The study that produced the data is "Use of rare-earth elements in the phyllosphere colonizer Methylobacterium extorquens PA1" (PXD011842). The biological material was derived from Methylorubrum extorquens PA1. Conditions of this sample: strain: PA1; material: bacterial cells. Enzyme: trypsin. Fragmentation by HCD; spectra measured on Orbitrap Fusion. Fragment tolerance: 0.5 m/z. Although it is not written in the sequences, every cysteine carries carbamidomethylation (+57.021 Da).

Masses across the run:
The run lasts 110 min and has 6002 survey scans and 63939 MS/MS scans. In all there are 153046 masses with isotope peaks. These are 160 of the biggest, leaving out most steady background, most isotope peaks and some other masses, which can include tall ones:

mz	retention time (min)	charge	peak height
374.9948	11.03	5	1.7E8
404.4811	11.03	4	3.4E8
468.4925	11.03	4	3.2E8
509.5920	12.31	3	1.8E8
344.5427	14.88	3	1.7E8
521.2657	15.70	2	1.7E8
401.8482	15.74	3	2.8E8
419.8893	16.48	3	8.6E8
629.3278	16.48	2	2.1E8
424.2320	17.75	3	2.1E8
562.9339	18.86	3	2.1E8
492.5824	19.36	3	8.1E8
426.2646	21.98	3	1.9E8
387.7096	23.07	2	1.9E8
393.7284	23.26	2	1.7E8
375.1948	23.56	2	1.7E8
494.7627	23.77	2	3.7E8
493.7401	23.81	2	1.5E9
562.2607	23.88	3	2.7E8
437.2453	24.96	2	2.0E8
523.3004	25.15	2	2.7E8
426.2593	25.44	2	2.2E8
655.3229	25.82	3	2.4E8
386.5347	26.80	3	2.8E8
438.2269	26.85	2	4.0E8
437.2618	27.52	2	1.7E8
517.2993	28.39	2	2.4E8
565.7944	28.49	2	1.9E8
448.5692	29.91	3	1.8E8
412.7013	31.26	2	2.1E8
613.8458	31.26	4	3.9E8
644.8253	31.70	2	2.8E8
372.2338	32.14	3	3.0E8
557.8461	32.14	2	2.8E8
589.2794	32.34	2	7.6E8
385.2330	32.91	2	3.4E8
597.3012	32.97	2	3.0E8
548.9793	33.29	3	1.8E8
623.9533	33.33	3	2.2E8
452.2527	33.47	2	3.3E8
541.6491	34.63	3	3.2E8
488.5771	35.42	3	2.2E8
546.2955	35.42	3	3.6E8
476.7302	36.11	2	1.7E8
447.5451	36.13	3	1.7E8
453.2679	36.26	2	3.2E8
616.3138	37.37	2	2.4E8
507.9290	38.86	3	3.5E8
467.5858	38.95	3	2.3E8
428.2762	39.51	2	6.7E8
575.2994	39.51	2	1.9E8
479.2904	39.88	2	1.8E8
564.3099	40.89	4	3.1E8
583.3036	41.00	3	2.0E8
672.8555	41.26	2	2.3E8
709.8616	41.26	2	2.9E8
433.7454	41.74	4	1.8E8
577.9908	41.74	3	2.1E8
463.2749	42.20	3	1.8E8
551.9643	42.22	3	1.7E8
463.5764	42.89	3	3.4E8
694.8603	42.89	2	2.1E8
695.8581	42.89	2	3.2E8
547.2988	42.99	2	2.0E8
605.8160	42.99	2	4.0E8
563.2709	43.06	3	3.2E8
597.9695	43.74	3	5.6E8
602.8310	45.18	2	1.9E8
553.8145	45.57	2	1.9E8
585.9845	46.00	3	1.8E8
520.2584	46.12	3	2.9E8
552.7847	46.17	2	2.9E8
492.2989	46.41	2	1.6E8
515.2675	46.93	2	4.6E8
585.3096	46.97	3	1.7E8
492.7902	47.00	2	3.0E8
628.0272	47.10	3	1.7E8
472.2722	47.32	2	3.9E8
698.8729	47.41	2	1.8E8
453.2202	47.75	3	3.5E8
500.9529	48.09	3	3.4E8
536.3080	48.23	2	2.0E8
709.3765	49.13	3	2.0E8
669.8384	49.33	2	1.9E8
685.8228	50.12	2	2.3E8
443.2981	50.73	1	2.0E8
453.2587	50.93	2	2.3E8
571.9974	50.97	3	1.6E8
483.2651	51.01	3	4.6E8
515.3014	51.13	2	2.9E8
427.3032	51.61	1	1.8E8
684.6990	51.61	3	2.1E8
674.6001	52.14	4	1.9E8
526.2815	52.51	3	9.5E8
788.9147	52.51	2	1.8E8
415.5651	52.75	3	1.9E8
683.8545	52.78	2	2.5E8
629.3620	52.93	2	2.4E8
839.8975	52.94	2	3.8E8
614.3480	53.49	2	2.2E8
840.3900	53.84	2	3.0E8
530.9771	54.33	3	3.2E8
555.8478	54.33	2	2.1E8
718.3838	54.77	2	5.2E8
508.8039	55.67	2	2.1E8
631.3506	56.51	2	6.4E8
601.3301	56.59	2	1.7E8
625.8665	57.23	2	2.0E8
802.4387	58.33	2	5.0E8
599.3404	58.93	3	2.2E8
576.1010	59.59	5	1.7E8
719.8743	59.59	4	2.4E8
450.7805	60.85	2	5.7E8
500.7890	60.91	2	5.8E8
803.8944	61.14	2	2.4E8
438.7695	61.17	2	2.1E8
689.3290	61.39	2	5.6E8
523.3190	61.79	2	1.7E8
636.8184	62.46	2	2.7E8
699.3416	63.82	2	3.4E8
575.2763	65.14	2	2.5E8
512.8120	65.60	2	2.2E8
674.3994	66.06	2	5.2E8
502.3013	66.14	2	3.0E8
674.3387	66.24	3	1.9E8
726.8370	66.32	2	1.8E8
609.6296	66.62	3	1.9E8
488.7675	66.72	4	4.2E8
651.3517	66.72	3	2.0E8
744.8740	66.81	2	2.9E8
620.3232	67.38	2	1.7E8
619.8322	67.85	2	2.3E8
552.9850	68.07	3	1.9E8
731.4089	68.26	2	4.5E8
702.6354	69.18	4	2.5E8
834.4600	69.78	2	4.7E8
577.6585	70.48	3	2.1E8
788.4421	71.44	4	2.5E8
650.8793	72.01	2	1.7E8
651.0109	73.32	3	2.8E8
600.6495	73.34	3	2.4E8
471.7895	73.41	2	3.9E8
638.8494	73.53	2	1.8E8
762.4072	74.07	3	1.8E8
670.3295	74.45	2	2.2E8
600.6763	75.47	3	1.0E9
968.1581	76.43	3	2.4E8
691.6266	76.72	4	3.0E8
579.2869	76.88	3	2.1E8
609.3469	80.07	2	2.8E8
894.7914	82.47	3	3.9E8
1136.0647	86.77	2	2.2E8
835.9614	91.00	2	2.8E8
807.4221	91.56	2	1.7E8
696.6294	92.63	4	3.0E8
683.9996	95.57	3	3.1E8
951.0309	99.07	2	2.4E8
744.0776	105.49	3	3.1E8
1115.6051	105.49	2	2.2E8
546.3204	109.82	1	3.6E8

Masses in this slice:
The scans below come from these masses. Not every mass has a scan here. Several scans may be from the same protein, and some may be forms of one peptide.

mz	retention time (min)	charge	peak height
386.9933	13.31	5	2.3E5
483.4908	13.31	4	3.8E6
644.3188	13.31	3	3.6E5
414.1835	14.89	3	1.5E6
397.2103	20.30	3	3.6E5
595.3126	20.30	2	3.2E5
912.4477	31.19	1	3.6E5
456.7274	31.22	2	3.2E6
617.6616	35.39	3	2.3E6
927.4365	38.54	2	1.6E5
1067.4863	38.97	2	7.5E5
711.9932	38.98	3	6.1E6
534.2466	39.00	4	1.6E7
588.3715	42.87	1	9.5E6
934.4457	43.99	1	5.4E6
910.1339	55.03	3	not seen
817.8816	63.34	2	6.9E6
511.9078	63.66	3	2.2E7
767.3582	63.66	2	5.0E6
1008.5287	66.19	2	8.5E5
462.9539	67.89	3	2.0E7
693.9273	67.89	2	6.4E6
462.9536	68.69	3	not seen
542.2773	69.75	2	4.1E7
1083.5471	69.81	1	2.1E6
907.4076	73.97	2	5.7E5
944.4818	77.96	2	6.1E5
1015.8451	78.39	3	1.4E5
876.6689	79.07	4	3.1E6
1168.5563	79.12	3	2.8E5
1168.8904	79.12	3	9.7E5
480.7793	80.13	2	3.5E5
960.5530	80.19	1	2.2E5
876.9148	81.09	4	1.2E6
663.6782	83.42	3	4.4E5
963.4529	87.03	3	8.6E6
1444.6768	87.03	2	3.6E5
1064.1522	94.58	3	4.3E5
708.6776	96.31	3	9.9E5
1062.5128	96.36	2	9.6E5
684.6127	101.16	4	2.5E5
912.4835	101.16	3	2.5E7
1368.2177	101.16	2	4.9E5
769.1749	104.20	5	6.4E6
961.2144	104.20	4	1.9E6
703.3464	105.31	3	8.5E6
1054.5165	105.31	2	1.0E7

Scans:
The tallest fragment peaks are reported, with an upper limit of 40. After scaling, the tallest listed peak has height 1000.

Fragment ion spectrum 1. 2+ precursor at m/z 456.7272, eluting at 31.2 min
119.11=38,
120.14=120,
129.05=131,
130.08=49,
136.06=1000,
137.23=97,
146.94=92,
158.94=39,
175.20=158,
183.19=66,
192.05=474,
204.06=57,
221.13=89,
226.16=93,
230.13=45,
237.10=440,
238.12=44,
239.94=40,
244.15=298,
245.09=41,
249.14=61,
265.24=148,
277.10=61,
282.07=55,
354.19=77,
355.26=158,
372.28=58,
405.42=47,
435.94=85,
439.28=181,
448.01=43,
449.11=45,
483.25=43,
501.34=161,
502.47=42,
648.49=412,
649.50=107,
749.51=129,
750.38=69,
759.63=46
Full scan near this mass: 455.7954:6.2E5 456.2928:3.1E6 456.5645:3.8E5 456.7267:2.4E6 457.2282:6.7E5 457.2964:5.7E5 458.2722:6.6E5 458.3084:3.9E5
Rank 1: YTFEQPK, 99%
Source protein: DNA-directed RNA polymerase subunit beta (rpoB, A9W8N8, Methylorubrum extorquens)
Peak identities:
a2	237.10
y5	648.49
y2	244.15
y4	501.34
y3-NH3	355.26
b2	265.24
y1-H2O	129.05
y6	749.51
immonium F	120.14
y5 M+1	649.50
y2-H2O	226.16
y1	146.94
y3-H2O	354.19
y6 M+1	750.38
y3	372.28
y4-H2O	483.25
precursor-H2O^2+	448.01
y4 M+1	502.47

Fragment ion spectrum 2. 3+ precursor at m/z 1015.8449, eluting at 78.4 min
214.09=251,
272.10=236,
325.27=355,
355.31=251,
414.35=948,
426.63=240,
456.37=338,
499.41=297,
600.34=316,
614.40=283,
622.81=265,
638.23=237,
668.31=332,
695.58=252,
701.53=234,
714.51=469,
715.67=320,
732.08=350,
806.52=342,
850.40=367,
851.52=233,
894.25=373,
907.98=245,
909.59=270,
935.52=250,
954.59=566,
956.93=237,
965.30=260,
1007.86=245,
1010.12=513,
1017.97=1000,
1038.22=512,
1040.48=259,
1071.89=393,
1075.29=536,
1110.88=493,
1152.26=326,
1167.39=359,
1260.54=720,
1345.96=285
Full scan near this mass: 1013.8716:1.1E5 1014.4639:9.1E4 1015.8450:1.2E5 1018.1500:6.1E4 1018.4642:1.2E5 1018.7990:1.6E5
Rank 1: EAAAALGEIADPAAQAGLEGIANDPDPDVRK, 90%
Source protein: HEAT repeat domain-containing protein (KEC54_18445, A0AAX3WAI2, Methylorubrum extorquens)
Peak identities:
y20^2+	1017.97
y25^2+	1260.54
y21^2+	1075.29
precursor-H2O^3+	1010.12
y22^2+ or b24^2+	1110.88
y23^2+	1167.39
y4-H2O or a6	499.41
y5	614.40
y18^3+	622.81
b3	272.10

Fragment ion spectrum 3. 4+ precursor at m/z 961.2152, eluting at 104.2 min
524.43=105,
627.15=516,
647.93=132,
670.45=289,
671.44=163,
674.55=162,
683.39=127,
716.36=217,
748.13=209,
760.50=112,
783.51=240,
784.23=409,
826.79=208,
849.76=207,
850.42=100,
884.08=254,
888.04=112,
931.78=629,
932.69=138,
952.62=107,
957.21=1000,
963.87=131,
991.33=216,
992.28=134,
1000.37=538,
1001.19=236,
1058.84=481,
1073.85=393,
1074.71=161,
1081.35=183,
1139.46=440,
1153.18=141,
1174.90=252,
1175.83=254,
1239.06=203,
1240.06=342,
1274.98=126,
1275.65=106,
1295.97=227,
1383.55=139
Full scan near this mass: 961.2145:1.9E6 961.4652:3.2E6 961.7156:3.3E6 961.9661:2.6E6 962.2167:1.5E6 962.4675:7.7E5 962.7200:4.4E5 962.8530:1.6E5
Rank 1: VMRPGEPPTLDTAEAMFHSLFFDSERYDLSAVGR, 90%
Source protein: DNA-directed RNA polymerase subunit beta (rpoB, A9W8N8, Methylorubrum extorquens)
Peak identities:
y16^2+	931.78
y17^2+	1000.37
y11^2+	627.15
y19^2+	1139.46
y18^2+	1073.85
b6	670.45
y23^3+	884.08
y20^2+	1174.90
b15^2+ or y20^3+	783.51
b23^2+	1295.97
y18^3+	716.36
b14^2+	748.13
y21^3+	826.79
y21^2+	1239.06
b6 M+1	671.44
b12^2+	647.93
b13^2+	683.39
y22^2+	1274.98
y15^2+	888.04
y22^3+	850.42

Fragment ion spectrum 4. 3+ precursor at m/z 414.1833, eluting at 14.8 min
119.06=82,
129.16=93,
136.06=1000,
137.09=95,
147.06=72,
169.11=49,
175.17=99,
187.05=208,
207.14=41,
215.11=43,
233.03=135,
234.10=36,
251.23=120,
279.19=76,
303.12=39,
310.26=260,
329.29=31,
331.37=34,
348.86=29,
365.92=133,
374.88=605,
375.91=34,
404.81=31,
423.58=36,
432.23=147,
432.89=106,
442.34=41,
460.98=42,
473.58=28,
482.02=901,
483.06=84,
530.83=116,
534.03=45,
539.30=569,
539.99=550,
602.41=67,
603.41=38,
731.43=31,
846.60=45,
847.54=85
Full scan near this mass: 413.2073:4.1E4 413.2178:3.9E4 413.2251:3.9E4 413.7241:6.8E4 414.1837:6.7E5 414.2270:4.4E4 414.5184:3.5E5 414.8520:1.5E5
Rank 1: YDVDECRQR, 99%
Source protein: DNA-directed RNA polymerase subunit beta (rpoB, A9W8N8, Methylorubrum extorquens)
Peak identities:
immonium Y	136.06
y7^2+	482.02
y5^2+	374.88
y8^2+	539.30
y4^2+	310.26
y6^2+	432.23
y5-H2O^2+	365.92
a2	251.23
y1	175.17
b2	279.19
b8^2+	534.03
y3-NH3	442.34
y2	303.12

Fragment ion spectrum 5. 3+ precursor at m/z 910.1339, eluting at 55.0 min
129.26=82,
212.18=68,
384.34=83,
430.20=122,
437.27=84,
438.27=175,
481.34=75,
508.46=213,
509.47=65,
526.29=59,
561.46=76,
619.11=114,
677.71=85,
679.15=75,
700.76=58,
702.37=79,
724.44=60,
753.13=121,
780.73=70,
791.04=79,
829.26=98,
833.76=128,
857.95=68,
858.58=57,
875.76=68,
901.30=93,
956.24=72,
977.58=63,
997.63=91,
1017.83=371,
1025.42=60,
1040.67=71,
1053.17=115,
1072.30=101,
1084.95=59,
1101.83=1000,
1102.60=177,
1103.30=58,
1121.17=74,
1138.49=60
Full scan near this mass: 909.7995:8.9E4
Rank 1: no reliable match

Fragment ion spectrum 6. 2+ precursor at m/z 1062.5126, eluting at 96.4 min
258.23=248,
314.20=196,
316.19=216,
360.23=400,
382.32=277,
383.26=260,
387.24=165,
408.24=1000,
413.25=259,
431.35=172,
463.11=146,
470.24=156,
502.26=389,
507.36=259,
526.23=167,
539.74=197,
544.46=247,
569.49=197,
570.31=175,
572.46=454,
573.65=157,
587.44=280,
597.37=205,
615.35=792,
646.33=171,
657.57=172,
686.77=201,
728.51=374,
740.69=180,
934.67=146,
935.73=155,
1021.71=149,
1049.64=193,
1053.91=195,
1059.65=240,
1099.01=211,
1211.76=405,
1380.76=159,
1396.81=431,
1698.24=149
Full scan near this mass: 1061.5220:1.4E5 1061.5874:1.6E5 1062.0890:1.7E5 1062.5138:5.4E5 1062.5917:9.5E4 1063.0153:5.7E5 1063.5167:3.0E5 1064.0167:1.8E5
Rank 1: AADEDLIGQYIAEDLVNM[Oxidation]K, 99%
Source protein: DNA-directed RNA polymerase subunit beta (rpoB, A9W8N8, Methylorubrum extorquens)
Peak identities:
y3	408.24
b6	615.35
y12	1396.81
y10	1211.76
b5	502.26
b7	728.51
a6	587.44
y4	507.36
b3	258.23
b10-NH3	1059.65
b6-H2O	597.37
precursor-H2O^2+	1053.91
b4	387.24
y8	935.73

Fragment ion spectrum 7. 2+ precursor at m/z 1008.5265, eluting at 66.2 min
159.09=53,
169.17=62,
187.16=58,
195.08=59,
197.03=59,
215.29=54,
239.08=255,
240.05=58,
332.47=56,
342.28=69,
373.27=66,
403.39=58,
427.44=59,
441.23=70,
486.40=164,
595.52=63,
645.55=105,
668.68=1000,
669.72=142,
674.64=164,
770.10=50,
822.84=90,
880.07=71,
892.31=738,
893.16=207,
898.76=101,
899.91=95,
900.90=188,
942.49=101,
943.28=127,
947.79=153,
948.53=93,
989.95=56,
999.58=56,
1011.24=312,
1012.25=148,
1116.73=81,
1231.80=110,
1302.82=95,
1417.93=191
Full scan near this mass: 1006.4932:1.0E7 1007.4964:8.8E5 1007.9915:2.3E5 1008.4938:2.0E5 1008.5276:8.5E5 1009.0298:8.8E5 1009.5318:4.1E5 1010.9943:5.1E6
Rank 1: ASVDLIDADSGEVVLEAGKK, 99%
Source protein: DNA-directed RNA polymerase subunit beta (rpoB, A9W8N8, Methylorubrum extorquens)
Peak identities:
y14	1417.93
b5	486.40
y12	1231.80
y6	645.55
y13	1302.82
y16^2+	822.84
y11	1116.73
y17^2+	880.07
b4	373.27
y4	403.39
y3	332.47
precursor-H2O^2+	999.58
b2	159.09

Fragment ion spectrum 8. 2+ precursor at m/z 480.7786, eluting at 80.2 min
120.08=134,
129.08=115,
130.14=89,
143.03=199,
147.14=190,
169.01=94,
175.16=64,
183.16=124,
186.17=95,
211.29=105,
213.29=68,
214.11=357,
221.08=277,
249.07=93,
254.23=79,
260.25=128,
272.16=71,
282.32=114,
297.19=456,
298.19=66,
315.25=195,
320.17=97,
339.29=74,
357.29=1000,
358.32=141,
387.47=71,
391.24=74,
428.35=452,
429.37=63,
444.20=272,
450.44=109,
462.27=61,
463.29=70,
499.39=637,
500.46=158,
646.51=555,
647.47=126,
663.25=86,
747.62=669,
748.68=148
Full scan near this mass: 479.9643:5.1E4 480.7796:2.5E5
Rank 1: [Carbamyl]-GITFAAPLK, 90%
Source protein: DNA-directed RNA polymerase subunit beta (rpoB, A9W8N8, Methylorubrum extorquens)
Peak identities:
y3	357.29
y7	747.62
y5	499.39
y6	646.51
b3-H2O	297.19
y4	428.35
b2	214.11
b4-H2O	444.20
b3	315.25
y1	147.14
y5 M+1	500.46
y7 M+1	748.68
y3 M+1	358.32
immonium F	120.08
y2	260.25
y6 M+1	647.47
y1-H2O	129.08
a2	186.17
y3-H2O	339.29
y4 M+1	429.37
b4	462.27

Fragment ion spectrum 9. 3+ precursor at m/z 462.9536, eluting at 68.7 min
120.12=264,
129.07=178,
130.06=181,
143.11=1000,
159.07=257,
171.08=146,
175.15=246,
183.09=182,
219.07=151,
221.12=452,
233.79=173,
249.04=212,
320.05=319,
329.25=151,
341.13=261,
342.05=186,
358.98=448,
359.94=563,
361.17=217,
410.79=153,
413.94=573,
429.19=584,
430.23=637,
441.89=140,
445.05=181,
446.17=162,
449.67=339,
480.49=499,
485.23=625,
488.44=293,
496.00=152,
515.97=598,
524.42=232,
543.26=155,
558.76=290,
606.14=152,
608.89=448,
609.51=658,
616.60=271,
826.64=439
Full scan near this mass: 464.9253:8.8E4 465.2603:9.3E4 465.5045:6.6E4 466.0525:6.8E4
Rank 1: GITFAAPLKVTLR, 99%
Source protein: DNA-directed RNA polymerase subunit beta (rpoB, A9W8N8, Methylorubrum extorquens)
Peak identities:
a2	143.11
y9^2+	485.23
y7^2+	413.94
y11^2+	608.89
y7	826.64
y8^2+	449.67
y4	488.44
y10^2+	558.76
y5	616.60
immonium F	120.12
y1	175.15
b2	171.08

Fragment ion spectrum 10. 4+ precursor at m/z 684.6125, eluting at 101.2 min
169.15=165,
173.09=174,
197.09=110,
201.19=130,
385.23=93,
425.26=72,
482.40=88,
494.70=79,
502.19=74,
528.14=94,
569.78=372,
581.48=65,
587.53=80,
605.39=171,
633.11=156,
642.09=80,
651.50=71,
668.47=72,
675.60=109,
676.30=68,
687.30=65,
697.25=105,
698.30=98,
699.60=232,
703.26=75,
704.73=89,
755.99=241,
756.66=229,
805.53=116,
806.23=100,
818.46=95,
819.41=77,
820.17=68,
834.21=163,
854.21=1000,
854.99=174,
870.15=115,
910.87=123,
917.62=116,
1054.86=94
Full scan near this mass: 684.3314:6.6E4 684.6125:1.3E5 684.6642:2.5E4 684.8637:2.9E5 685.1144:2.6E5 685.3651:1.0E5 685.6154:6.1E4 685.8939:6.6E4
Rank 1: SLDDVGVTELPVLDIDHVNVGPYIR, 99%
Source protein: DNA-directed RNA polymerase subunit beta (rpoB, A9W8N8, Methylorubrum extorquens)
Peak identities:
y15^2+	854.21
y15^3+	569.78
y13^2+	755.99
y12^2+	699.60
a2	173.09
y5	605.39
b2	201.19
y16^2+	910.87
y14^2+	805.53
y8	917.62
y7	818.46
y9^2+	528.14
y11^2+	642.09
b7-H2O	668.47

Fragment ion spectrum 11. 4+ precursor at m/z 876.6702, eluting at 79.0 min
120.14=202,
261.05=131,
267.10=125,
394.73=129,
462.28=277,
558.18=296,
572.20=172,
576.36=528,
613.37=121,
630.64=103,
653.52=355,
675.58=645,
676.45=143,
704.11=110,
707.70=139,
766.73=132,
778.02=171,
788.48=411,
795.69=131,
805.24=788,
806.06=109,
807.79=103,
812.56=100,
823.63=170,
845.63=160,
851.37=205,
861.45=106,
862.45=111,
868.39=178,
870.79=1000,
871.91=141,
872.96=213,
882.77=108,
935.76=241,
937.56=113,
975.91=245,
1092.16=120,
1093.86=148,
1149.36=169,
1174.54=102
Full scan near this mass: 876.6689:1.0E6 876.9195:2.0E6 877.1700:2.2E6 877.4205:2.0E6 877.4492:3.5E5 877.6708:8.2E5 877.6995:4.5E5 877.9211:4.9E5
Rank 1: SVKDIKEQDVYMGDMPLMTDNGTFIVNGTER, 99%
Source protein: DNA-directed RNA polymerase subunit beta (rpoB, A9W8N8, Methylorubrum extorquens)
Peak identities:
b15^2+	870.79
b14^2+	805.24
y6	675.58
y5	576.36
y7	788.48
b11^2+ or b6-H2O	653.52
y4	462.28
b17^2+	975.91
y8	935.76
immonium F	120.14
b10^2+	572.20
y14^2+	778.02
b22^3+	823.63
b20^2+	1149.36
y10	1093.86
y6 M+1	676.45
b20^3+	766.73
b16^3+	613.37
b15-H2O^2+	861.45

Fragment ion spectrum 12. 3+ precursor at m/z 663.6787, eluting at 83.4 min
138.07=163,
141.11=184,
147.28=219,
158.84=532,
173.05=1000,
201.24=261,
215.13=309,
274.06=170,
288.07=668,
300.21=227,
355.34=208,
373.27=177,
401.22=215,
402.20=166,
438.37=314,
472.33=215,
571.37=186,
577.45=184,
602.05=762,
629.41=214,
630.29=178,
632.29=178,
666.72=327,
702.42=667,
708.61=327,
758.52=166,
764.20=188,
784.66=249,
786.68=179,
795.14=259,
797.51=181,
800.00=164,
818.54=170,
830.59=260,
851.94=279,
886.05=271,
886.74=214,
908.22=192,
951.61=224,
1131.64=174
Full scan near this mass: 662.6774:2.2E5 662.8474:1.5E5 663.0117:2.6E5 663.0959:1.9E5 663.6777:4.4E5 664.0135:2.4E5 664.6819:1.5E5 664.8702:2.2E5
Rank 1: TGEIWAEAGDEISEKLLK, 99%
Source protein: DNA-directed RNA polymerase subunit beta (rpoB, A9W8N8, Methylorubrum extorquens)
Peak identities:
y11^2+	602.05
b3	288.07
y12^2+	666.72
y15^2+	851.94
b4^2+	201.24
y7	830.59
y14^2+	795.14
y1	147.28
b4	401.22
y3-H2O	355.34
b11-H2O^2+	571.37
b2-H2O	141.11
y3	373.27
y10	1131.64
b15-H2O^2+	800.00

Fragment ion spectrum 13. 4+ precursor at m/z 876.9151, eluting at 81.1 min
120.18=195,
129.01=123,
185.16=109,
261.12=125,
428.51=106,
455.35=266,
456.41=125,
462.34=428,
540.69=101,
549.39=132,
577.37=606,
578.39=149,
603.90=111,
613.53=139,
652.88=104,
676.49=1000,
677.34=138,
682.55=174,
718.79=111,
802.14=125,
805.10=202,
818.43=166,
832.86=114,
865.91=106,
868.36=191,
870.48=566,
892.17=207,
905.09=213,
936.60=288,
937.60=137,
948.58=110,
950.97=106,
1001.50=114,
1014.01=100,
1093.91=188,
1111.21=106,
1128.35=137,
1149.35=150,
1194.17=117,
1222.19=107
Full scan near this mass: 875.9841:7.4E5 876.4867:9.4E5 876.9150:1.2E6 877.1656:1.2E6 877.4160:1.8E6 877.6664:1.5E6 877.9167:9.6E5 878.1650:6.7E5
Compared with scan 11, the neutral mass is about 0.98 Da heavier. The peaks in common include that scan's b14^2+, b15^2+, b20^2+ and y4.
Rank 1: SVKDIKEQDVYMGDMPLMTDNGTFIVN[Deamidated]GTER, 90%
Source protein: DNA-directed RNA polymerase subunit beta (rpoB, A9W8N8, Methylorubrum extorquens)
Peak identities:
y6	676.49
y5	577.37
b15^2+	870.48
y4	462.34
y8	936.60
b14^2+	805.10
immonium F	120.18
b20^2+	1149.35
y5 M+1	578.39
y6 M+1	677.34
y8 M+1	937.60
b30^3+	1111.21

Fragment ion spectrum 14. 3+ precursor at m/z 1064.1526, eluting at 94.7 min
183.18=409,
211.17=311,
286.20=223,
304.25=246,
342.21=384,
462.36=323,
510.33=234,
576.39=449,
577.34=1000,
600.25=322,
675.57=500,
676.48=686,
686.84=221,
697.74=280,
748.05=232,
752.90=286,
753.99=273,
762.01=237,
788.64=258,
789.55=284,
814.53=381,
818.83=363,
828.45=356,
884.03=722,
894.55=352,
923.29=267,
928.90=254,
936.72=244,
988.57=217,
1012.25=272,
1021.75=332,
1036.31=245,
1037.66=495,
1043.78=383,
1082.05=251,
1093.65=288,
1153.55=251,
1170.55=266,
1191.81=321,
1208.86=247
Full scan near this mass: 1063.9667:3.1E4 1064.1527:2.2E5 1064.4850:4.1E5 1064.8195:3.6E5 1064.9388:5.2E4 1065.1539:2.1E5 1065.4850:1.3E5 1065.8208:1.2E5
Compared with scan 13, the neutral mass is about 314.20 Da lighter. Shared peaks include that scan's y4, y5, y6 and y8.
Rank 1: DIKEQDVYMGDMPLMTDNGTFIVN[Deamidated]GTER, 60% or DIKEQDVYMGDMPLMTDN[Deamidated]GTFIVNGTER, 25% or anything else, 15%
Too few site-determining ions to place the modification firmly.
Source protein: DNA-directed RNA polymerase subunit beta (rpoB, A9W8N8, Methylorubrum extorquens)
Peak identities, assuming the first:
y5	577.34
y6	676.48
y9	1037.66
b14^2+	818.83
b7	828.45
y4	462.36
b2-H2O	211.17
y7	789.55
y11	1208.86
y2	304.25
y8	936.72
b13^2+	762.01
y2-H2O	286.20
y26^3+	988.57

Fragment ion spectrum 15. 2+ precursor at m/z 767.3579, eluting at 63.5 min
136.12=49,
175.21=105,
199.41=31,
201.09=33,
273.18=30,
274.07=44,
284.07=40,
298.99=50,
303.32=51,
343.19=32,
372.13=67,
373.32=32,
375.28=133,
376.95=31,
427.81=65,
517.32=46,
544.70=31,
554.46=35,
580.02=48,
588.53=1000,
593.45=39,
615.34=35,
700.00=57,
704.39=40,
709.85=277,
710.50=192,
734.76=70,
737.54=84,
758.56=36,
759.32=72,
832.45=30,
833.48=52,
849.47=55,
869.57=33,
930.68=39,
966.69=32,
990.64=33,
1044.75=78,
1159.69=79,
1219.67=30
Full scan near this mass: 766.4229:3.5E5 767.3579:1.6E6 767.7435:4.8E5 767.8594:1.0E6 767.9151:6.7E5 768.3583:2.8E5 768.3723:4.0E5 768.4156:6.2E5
Rank 1: DGADWRVPFDAER, 99%
Source protein: DNA-directed RNA polymerase subunit beta (rpoB, A9W8N8, Methylorubrum extorquens)
Peak identities:
y9^2+	588.53
y12^2+	709.85
y3	375.28
y1	175.21
b10	1159.69
b9	1044.75
y7	833.48
a5	517.32
precursor-H2O^2+	758.56
a8	869.57

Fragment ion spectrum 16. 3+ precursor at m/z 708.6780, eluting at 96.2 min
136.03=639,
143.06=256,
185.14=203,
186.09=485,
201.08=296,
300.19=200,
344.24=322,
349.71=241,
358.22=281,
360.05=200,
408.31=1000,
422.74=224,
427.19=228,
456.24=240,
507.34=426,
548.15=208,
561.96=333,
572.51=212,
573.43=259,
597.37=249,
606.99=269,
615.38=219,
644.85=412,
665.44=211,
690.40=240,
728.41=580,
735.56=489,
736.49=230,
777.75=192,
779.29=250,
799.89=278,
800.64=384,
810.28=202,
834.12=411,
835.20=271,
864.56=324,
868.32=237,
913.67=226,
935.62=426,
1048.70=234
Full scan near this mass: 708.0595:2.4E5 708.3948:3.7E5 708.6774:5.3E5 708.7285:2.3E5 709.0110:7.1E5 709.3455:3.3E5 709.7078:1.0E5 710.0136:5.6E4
The same neutral mass as scan 6, in a different charge state and at about the same time. Shared peaks include scan 6's b6, b7, y3, y4 and y8.
Rank 1: AADEDLIGQYIAEDLVNM[Oxidation]K, 99%
Source protein: DNA-directed RNA polymerase subunit beta (rpoB, A9W8N8, Methylorubrum extorquens)
Peak identities:
y3	408.31
immonium Y	136.03
b7	728.41
y6	735.56
y4	507.34
y8	935.62
b15-H2O^2+	800.64
y7	864.56
b2	143.06
b6-H2O or y10-H2O^2+	597.37
y9	1048.70
y6 M+1	736.49
b9	913.67
b6	615.38

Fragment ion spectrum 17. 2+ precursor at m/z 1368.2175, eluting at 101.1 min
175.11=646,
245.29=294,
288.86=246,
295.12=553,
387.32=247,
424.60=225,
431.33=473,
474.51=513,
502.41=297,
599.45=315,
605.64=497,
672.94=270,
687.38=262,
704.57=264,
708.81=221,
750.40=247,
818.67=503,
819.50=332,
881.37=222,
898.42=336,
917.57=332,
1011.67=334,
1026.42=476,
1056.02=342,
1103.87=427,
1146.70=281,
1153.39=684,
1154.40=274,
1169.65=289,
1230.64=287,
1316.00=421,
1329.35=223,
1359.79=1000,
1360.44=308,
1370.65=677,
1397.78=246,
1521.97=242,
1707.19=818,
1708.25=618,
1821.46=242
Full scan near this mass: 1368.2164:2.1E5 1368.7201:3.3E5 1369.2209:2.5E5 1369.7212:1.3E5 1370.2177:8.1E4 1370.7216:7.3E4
The same neutral mass as scan 10, at another charge and at about the same time. The peaks in common include scan 10's y5, y7 and y8.
Rank 1: SLDDVGVTELPVLDIDHVNVGPYIR, 90%
Source protein: DNA-directed RNA polymerase subunit beta (rpoB, A9W8N8, Methylorubrum extorquens)
Peak identities:
y15	1707.19
y21^2+	1153.39
y1	175.11
y15 M+1	1708.25
y7	818.67
y5	605.64
b4	431.33
y20^2+	1103.87
b9-H2O	898.42
b10-H2O	1011.67
y7 M+1	819.50
y8	917.57
a5	502.41
y10	1169.65
y6	704.57
y6-NH3	687.38
y12	1397.78

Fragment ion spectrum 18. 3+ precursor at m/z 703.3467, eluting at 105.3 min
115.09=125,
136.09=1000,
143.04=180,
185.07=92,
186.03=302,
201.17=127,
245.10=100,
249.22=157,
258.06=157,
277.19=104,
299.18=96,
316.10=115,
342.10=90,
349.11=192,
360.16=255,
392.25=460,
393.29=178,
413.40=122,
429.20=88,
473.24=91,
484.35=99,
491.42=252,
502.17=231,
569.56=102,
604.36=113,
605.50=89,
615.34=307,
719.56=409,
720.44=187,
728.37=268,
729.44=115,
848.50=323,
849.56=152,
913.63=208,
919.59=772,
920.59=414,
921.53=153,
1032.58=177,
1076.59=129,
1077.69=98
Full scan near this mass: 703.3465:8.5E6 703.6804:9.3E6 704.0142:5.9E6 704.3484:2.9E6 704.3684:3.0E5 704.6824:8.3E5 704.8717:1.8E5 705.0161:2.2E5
Relative to scan 6, the neutral mass is about 15.99 Da lighter. Shared peaks include scan 6's b3, b5, b6 and b7. Moved by the same mass: that scan's y3 to 392.25, y4 to 491.42, y8 to 919.59.
Rank 1: AADEDLIGQYIAEDLVNMK, 99%
Source protein: DNA-directed RNA polymerase subunit beta (rpoB, A9W8N8, Methylorubrum extorquens)
Peak identities:
immonium Y	136.09
y8	919.59
y3	392.25
y8 M+1	920.59
y6	719.56
y7	848.50
b6	615.34
b7	728.37
y4	491.42
b5	502.17
b9	913.63
y6 M+1	720.44
b2	143.04
y9	1032.58
b3	258.06
y7 M+1	849.56
b10	1076.59
a2	115.09
b7 M+1	729.44
y5	604.36
b5-H2O	484.35
b10 M+1	1077.69
y4-H2O	473.24

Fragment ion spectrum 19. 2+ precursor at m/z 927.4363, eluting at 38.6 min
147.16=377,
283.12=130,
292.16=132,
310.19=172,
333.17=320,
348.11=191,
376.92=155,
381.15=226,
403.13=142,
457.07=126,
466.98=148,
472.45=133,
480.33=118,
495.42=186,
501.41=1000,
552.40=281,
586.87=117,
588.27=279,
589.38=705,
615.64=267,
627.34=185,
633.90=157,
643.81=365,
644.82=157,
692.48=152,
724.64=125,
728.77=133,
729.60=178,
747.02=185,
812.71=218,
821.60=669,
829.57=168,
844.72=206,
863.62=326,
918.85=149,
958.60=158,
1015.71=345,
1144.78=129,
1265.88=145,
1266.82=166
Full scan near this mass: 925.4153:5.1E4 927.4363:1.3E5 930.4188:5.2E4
Rank 1: unknown

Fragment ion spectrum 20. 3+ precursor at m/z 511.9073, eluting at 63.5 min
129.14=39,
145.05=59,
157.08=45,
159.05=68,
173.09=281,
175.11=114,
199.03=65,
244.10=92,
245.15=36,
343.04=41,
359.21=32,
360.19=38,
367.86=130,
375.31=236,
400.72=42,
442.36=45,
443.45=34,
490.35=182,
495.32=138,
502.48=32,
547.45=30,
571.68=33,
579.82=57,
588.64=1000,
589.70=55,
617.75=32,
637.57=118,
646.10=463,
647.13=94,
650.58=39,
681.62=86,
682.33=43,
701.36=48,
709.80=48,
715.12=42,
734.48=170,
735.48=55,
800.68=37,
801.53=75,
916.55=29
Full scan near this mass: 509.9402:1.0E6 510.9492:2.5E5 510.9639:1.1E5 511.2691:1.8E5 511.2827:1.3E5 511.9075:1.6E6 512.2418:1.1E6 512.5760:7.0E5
The same neutral mass as scan 15, at another charge and at about the same time. Shared peaks include that scan's y1, y3 and y9^2+.
Rank 1: DGADWRVPFDAER, 99%
Source protein: DNA-directed RNA polymerase subunit beta (rpoB, A9W8N8, Methylorubrum extorquens)
Peak identities:
y9^2+	588.64
y10^2+	646.10
b2	173.09
y3	375.31
y4	490.35
y6	734.48
y8^2+	495.32
y6^2+	367.86
y5 or y10-NH3^2+	637.57
y1	175.11
b3	244.10
y11^2+	681.62
immonium W	159.05
a2	145.05
y6 M+1	735.48
b6	701.36
y1-H2O	157.08
b7^2+	400.72
b4	359.21

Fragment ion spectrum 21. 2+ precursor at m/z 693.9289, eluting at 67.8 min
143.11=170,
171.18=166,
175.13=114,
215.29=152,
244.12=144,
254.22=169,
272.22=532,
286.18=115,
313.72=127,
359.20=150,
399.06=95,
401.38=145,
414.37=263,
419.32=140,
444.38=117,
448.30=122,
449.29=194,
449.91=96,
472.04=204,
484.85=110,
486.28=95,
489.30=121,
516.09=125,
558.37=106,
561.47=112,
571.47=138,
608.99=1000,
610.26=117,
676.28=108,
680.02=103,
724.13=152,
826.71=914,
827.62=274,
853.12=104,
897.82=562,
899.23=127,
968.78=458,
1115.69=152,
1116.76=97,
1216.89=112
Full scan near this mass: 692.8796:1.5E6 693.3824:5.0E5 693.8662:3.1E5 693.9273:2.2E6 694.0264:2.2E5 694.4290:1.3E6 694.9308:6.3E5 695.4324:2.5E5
Same neutral mass as scan 9, at another charge. Shared peaks include that scan's b2, y1, y7, y8^2+, y9^2+, y10^2+ and y11^2+.
Rank 1: GITFAAPLKVTLR, 99%
Source protein: DNA-directed RNA polymerase subunit beta (rpoB, A9W8N8, Methylorubrum extorquens)
Peak identities:
y11^2+	608.99
y7	826.71
y8	897.82
b3	272.22
y9	968.78
y7 M+1	827.62
y8^2+	449.29
a2	143.11
b3-H2O	254.22
b2	171.18
y10	1115.69
b4-H2O	401.38
a3	244.12
b4	419.32
y1	175.13
y11	1216.89
b6	561.47
y9^2+	484.85
y10^2+	558.37
y10 M+1	1116.76

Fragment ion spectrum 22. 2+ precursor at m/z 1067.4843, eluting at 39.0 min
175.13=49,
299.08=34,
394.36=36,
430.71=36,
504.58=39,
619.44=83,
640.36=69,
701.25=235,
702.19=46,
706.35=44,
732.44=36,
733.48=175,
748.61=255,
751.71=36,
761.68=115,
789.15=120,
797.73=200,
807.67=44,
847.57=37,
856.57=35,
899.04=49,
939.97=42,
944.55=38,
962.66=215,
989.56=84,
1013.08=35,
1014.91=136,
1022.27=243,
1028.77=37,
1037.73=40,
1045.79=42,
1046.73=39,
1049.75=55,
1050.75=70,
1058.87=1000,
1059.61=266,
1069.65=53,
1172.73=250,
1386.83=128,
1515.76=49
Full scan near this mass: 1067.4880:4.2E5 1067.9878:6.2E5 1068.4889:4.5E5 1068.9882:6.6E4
Rank 1: YTFEQPKYDVDECRQR, 90%
Source protein: DNA-directed RNA polymerase subunit beta (rpoB, A9W8N8, Methylorubrum extorquens)
Peak identities:
precursor-H2O^2+	1058.87
y5	748.61
b9	1172.73
y7	962.66
y12^2+	797.73
y11^2+	733.48
b11	1386.83
y4	619.44
b12	1515.76
y7-H2O	944.55
b3-H2O	394.36

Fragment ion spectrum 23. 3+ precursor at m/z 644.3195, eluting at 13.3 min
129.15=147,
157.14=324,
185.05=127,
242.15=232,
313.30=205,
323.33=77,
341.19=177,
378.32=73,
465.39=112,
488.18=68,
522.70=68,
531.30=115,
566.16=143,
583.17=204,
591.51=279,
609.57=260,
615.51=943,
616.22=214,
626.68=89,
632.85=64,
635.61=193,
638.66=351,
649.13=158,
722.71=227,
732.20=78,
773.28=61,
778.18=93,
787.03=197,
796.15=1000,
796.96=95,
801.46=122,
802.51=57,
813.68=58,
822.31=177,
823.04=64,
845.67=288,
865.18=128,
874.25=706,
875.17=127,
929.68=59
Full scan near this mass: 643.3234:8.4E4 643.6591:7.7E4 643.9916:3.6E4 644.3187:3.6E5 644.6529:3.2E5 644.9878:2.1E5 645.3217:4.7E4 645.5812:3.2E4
Rank 1: SPGVFFDHDKGKTHSSGK, 99%
Source protein: DNA-directed RNA polymerase subunit beta (rpoB, A9W8N8, Methylorubrum extorquens)
Peak identities:
y14^2+	796.15
y17^3+	615.51
y16^2+	874.25
precursor-H2O^3+	638.66
a2	157.14
y15^2+	845.67
y11^2+	591.51
b3	242.15
y13^2+	722.71
y6	616.22
y14-H2O^2+	787.03
b4	341.19
y12^2+	649.13
y1-H2O	129.15
b10^2+	566.16
b2	185.05
y8	801.46
y14^3+	531.30
y9^2+	465.39
b4-H2O	323.33
y4	378.32
b5	488.18
y10^2+	522.70
y9	929.68
y8 M+1	802.51

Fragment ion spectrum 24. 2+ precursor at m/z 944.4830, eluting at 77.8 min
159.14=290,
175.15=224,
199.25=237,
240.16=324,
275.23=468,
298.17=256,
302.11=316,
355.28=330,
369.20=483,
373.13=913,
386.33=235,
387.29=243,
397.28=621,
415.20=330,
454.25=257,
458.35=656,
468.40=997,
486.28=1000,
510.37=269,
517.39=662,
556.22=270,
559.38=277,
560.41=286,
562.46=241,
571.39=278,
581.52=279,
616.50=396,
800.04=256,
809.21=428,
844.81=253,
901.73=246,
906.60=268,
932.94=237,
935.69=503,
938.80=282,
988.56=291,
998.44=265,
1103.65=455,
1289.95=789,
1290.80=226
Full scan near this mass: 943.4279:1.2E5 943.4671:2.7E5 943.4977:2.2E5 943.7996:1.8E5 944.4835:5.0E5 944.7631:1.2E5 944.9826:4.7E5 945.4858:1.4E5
Relative to scan 7, this peptide measures about 128.09 Da lighter. Shared peaks include scan 7's b2, b4 and b5. Moved by the same mass: scan 7's y4 to 275.23 (y3 here), y6 to 517.39 (y5 here), y11 to 988.56 (y10 here), y12 to 1103.65 (y11 here).
Rank 1: ASVDLIDADSGEVVLEAGK, 99%
Source protein: DNA-directed RNA polymerase subunit beta (rpoB, A9W8N8, Methylorubrum extorquens)
Peak identities:
b5	486.28
b5-H2O	468.40
b4	373.13
y5	517.39
a5	458.35
precursor-H2O^2+	935.69
y3	275.23
y11	1103.65
y6	616.50
b4-H2O	355.28
b3-H2O	240.16
y10	988.56
b2	159.14
b6-H2O	581.52
a6	571.39
y9	901.73
y4-NH3	387.29
y4-H2O	386.33

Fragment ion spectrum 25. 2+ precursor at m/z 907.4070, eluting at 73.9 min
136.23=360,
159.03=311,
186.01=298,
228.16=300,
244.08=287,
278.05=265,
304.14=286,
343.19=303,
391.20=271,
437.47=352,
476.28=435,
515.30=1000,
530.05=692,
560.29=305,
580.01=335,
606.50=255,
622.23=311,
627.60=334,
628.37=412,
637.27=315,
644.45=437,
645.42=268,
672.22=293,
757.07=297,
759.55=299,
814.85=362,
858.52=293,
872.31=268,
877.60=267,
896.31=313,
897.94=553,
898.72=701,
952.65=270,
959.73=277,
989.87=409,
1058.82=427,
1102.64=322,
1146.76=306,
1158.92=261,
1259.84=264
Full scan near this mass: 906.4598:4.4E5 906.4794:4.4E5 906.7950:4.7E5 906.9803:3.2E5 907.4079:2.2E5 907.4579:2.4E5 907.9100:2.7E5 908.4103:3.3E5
Rank 1: ASYDQFLMVDEPEGGR, 99%
Source protein: DNA-directed RNA polymerase subunit beta (rpoB, A9W8N8, Methylorubrum extorquens)
Peak identities:
y5	515.30
precursor-H2O^2+	898.72
y6	644.45
y9	989.87
immonium Y	136.23
b4	437.47
y10	1102.64
b2	159.03
y7	759.55
y8	858.52
b3-H2O	304.14
y15^2+	872.31

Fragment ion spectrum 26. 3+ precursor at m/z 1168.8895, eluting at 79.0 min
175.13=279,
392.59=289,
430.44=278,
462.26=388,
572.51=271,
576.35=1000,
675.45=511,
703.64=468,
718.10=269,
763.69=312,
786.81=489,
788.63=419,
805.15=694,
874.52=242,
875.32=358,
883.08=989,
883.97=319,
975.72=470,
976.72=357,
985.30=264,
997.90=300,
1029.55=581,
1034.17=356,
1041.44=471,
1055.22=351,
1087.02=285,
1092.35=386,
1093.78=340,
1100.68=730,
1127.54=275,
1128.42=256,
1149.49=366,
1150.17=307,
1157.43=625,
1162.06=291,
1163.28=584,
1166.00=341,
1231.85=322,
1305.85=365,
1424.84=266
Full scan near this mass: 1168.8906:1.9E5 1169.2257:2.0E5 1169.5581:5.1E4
Rank 1: SVKDIKEQDVYMGDMPLMTDNGTFIVNGTER at M+1, 75% or SVKDIKEQDVYMGDMPLMTDN[Deamidated]GTFIVNGTER, 10% or anything else, 15%
Source protein: DNA-directed RNA polymerase subunit beta (rpoB, A9W8N8, Methylorubrum extorquens)
Peak identities, assuming the first:
y5	576.35
y16^2+	883.08
b14^2+	805.15
y6	675.45
b18^2+	1041.44
b17^2+	975.72
y7	788.63
y4	462.26
b20^2+	1149.49
b11	1305.85
y10	1093.78
y1	175.13
b4	430.44

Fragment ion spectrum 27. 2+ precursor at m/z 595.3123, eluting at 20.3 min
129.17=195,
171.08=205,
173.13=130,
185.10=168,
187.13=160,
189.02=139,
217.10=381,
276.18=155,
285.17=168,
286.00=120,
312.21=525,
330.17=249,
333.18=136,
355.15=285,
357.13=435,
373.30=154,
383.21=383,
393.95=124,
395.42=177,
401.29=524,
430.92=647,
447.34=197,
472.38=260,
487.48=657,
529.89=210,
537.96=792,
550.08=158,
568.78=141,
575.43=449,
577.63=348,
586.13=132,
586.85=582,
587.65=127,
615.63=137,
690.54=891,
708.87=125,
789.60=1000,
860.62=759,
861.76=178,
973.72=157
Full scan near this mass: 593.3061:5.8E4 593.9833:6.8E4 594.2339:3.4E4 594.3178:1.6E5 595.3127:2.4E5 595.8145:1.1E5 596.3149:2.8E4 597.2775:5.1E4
Rank 1: N[Deamidated]TLAVDKNSAR, 99%
Source protein: DNA-directed RNA polymerase subunit beta (rpoB, A9W8N8, Methylorubrum extorquens)
Peak identities:
y7	789.60
y6	690.54
y10^2+	537.96
y8	860.62
y9^2+	487.48
y8^2+	430.92
b3-H2O	312.21
b4	401.29
y5	575.43
b4-H2O	383.21
b2	217.10
a5	472.38
b3	330.17
y4	447.34
y8 M+1	861.76
y7^2+	395.42
y9	973.72
a4	373.30
a2	189.02
b6	615.63
y3	333.18

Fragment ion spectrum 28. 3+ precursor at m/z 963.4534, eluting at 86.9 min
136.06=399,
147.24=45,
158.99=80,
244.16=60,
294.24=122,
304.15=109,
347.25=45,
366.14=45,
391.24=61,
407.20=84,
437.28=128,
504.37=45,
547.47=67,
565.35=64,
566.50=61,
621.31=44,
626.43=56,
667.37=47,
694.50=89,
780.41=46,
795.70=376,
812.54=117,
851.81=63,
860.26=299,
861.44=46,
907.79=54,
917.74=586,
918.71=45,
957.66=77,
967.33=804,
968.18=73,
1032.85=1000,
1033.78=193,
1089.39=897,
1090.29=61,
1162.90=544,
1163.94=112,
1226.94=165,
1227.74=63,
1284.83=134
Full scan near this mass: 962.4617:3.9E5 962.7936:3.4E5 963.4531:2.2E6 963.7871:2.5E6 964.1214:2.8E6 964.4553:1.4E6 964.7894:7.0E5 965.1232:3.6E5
Rank 1: ASYDQFLMVDEPEGGRADEGLQSVFK, 99%
Source protein: DNA-directed RNA polymerase subunit beta (rpoB, A9W8N8, Methylorubrum extorquens)
Peak identities:
y19^2+	1032.85
y20^2+	1089.39
y18^2+	967.33
y17^2+	917.74
y21^2+	1162.90
immonium Y	136.06
y15^2+	795.70
y16^2+	860.26
y22^2+	1226.94
b4	437.28
y2	294.24
b3-H2O	304.15
b6-H2O	694.50
b2	158.99
precursor-H2O^3+	957.66
b5	565.35
y8	907.79
y1	147.24

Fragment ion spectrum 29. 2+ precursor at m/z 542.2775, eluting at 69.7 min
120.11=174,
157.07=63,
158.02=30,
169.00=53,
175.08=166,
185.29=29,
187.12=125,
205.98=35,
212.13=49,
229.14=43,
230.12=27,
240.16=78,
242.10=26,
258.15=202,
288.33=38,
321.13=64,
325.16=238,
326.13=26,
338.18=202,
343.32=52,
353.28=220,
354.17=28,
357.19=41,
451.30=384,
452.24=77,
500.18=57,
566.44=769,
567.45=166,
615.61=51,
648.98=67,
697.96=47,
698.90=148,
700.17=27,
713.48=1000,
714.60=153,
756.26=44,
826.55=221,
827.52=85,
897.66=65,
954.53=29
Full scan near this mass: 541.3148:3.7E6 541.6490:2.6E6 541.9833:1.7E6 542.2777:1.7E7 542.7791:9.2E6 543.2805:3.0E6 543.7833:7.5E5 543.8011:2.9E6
Rank 1: EGALFDIYR, 99%
Source protein: DNA-directed RNA polymerase subunit beta (rpoB, A9W8N8, Methylorubrum extorquens)
Peak identities:
y5	713.48
y4	566.44
y3	451.30
y6	826.55
b4-H2O	353.28
b3	258.15
y2	338.18
immonium F	120.11
y4 M+1	567.45
y1	175.08
y5 M+1	714.60
b2	187.12
y6 M+1	827.52
b3-H2O	240.16
y3 M+1	452.24
y7	897.66
y2-NH3	321.13
y1-H2O	157.07
b5-H2O	500.18
b2-H2O	169.00
a4	343.32
y5^2+	357.19
y8	954.53
b4-H2O M+1	354.17

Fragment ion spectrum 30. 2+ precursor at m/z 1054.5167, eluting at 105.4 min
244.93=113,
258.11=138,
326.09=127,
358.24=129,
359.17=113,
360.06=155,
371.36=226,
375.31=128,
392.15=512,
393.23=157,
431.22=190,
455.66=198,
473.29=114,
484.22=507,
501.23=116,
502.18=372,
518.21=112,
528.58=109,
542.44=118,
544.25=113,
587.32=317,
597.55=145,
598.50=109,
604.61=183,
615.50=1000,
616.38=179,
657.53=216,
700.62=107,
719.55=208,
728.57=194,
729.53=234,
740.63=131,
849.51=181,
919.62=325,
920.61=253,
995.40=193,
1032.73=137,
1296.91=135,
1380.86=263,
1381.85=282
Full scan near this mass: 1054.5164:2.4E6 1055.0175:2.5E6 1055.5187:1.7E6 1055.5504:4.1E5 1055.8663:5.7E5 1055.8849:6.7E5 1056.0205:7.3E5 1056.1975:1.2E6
The same neutral mass as scan 18, at another charge and at about the same time. The peaks in common include that scan's b5, b6, b7, y3, y5, y6, y8 and y9.
Rank 1: AADEDLIGQYIAEDLVNMK, 99%
Source protein: DNA-directed RNA polymerase subunit beta (rpoB, A9W8N8, Methylorubrum extorquens)
Peak identities:
b6	615.50
y3	392.15
b5-H2O	484.22
b5	502.18
y8	919.62
a6 or y5-NH3	587.32
y12 M+1	1381.85
y12	1380.86
y6	719.55
b7	728.57
y5	604.61
b6 M+1	616.38
y3 M+1	393.23
b6-H2O	597.55
b3	258.11
y9	1032.73
y3-NH3	375.31
y4-H2O	473.29
a7	700.62

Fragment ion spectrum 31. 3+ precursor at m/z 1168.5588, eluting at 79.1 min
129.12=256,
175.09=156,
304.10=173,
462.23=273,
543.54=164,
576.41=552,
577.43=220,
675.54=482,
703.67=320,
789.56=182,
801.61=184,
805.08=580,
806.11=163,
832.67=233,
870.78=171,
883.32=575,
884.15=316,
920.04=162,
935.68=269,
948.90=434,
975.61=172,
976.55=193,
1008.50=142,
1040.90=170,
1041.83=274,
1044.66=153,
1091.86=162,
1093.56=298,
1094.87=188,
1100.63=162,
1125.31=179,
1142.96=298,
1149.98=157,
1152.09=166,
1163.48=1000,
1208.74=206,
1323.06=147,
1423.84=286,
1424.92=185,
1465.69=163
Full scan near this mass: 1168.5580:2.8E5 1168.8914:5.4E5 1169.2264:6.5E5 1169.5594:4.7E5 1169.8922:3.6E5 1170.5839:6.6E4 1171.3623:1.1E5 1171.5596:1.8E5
Same neutral mass as scan 11, at another charge and at about the same time. The peaks in common include scan 11's b14^2+, b15^2+, b17^2+, y4, y5, y6, y8 and y10.
Rank 1: SVKDIKEQDVYMGDMPLMTDNGTFIVNGTER, 90%
Source protein: DNA-directed RNA polymerase subunit beta (rpoB, A9W8N8, Methylorubrum extorquens)
Peak identities:
b14^2+	805.08
y16^2+	883.32
y5	576.41
y6	675.54
y17^2+	948.90
b10	1142.96
y10	1093.56
y13	1423.84
y4	462.23
y8	935.68
y5 M+1	577.43
y13 M+1	1424.92
y2	304.10
b17^2+	975.61
b15^2+	870.78
b18^2+	1040.90
b5	543.54
b19^2+	1091.86
y1	175.09

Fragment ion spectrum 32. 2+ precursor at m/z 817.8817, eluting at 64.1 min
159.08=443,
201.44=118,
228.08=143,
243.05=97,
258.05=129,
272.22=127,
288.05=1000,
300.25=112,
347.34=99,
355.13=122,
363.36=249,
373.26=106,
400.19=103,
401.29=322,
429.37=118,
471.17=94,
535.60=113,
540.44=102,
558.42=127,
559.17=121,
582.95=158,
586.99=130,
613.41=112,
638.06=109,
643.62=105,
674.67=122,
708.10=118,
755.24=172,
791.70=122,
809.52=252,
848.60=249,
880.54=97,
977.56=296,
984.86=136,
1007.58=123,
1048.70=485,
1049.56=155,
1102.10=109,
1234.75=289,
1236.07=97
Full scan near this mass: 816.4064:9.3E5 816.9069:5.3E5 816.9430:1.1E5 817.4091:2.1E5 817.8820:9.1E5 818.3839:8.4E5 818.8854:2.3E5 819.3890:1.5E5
Compared with scan 12, this peptide measures about 354.27 Da lighter. Recurring here: scan 12's b3 and b4. Shifted by that mass, divided by the ion's charge: scan 12's y15^2+ to 674.67 (y12^2+ here).
Rank 1: TGEIWAEAGDEISEK, 99%
Source protein: DNA-directed RNA polymerase subunit beta (rpoB, A9W8N8, Methylorubrum extorquens)
Peak identities:
b3	288.05
y10	1048.70
b4	401.29
y9	977.56
y11	1234.75
y3	363.36
y8	848.60
y10 M+1	1049.56
y12^2+	674.67
a4	373.26

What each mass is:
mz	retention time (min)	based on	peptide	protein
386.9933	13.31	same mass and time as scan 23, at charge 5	SPGVFFDHDKGKTHSSGK	rpoB
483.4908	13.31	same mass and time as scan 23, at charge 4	SPGVFFDHDKGKTHSSGK	rpoB
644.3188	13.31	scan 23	SPGVFFDHDKGKTHSSGK	rpoB
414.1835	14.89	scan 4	YDVDECRQR	rpoB
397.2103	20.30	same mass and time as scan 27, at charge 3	N[Deamidated]TLAVDKNSAR	rpoB
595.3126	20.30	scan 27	N[Deamidated]TLAVDKNSAR	rpoB
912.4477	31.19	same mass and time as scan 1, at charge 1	YTFEQPK	rpoB
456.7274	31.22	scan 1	YTFEQPK	rpoB
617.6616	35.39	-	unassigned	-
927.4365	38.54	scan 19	unassigned	-
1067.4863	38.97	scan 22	YTFEQPKYDVDECRQR	rpoB
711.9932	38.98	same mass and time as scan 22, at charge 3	YTFEQPKYDVDECRQR	rpoB
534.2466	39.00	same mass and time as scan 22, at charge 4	YTFEQPKYDVDECRQR	rpoB
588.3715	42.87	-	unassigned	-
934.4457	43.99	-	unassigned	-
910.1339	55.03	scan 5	unassigned	-
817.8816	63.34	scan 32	TGEIWAEAGDEISEK	rpoB
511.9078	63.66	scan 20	DGADWRVPFDAER	rpoB
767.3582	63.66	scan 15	DGADWRVPFDAER	rpoB
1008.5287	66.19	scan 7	ASVDLIDADSGEVVLEAGKK	rpoB
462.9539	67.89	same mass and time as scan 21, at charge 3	GITFAAPLKVTLR	rpoB
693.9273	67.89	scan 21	GITFAAPLKVTLR	rpoB
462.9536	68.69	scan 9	GITFAAPLKVTLR	rpoB
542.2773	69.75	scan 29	EGALFDIYR	rpoB
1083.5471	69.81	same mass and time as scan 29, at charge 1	EGALFDIYR	rpoB
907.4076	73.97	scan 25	ASYDQFLMVDEPEGGR	rpoB
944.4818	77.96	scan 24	ASVDLIDADSGEVVLEAGK	rpoB
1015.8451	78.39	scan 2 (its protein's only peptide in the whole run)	EAAAALGEIADPAAQAGLEGIANDPDPDVRK	HEAT repeat domain-containing protein (A0AAX3WAI2) (rests on one peptide)
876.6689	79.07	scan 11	SVKDIKEQDVYMGDMPLMTDNGTFIVNGTER	rpoB
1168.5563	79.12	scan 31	SVKDIKEQDVYMGDMPLMTDNGTFIVNGTER	rpoB
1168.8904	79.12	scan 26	SVKDIKEQDVYMGDMPLMTDNGTFIVNGTER at M+1 (modification uncertain)	rpoB
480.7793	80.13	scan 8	[Carbamyl]-GITFAAPLK	rpoB
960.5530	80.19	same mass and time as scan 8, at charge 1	[Carbamyl]-GITFAAPLK	rpoB
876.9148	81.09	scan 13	SVKDIKEQDVYMGDMPLMTDNGTFIVN[Deamidated]GTER	rpoB
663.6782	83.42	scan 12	TGEIWAEAGDEISEKLLK	rpoB
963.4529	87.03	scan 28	ASYDQFLMVDEPEGGRADEGLQSVFK	rpoB
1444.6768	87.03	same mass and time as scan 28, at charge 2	ASYDQFLMVDEPEGGRADEGLQSVFK	rpoB
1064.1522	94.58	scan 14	DIKEQDVYMGDMPLMTDNGTFIVN[Deamidated]GTER (site uncertain)	rpoB
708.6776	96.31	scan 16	AADEDLIGQYIAEDLVNM[Oxidation]K	rpoB
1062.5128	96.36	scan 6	AADEDLIGQYIAEDLVNM[Oxidation]K	rpoB
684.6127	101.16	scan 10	SLDDVGVTELPVLDIDHVNVGPYIR	rpoB
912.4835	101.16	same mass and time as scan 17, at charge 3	SLDDVGVTELPVLDIDHVNVGPYIR	rpoB
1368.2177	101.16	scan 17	SLDDVGVTELPVLDIDHVNVGPYIR	rpoB
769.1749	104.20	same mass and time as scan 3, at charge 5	VMRPGEPPTLDTAEAMFHSLFFDSERYDLSAVGR	rpoB
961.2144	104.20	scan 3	VMRPGEPPTLDTAEAMFHSLFFDSERYDLSAVGR	rpoB
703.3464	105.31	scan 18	AADEDLIGQYIAEDLVNMK	rpoB
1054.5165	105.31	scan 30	AADEDLIGQYIAEDLVNMK	rpoB

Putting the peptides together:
- Scans 1, 3, 4, 6, 7, 8, 9, 10, 11, 12, 13, 14, 15, 16, 17, 18, 20, 21, 22, 23, 24, 25, 26, 27, 28, 29, 30, 31 and 32: 20 peptides of DNA-directed RNA polymerase subunit beta (rpoB, A9W8N8, Methylorubrum extorquens). These scans cover residues 33-58, 77-105, 119-149, 158-175, 239-251, 257-276 and 295-410 of its 1376 residues.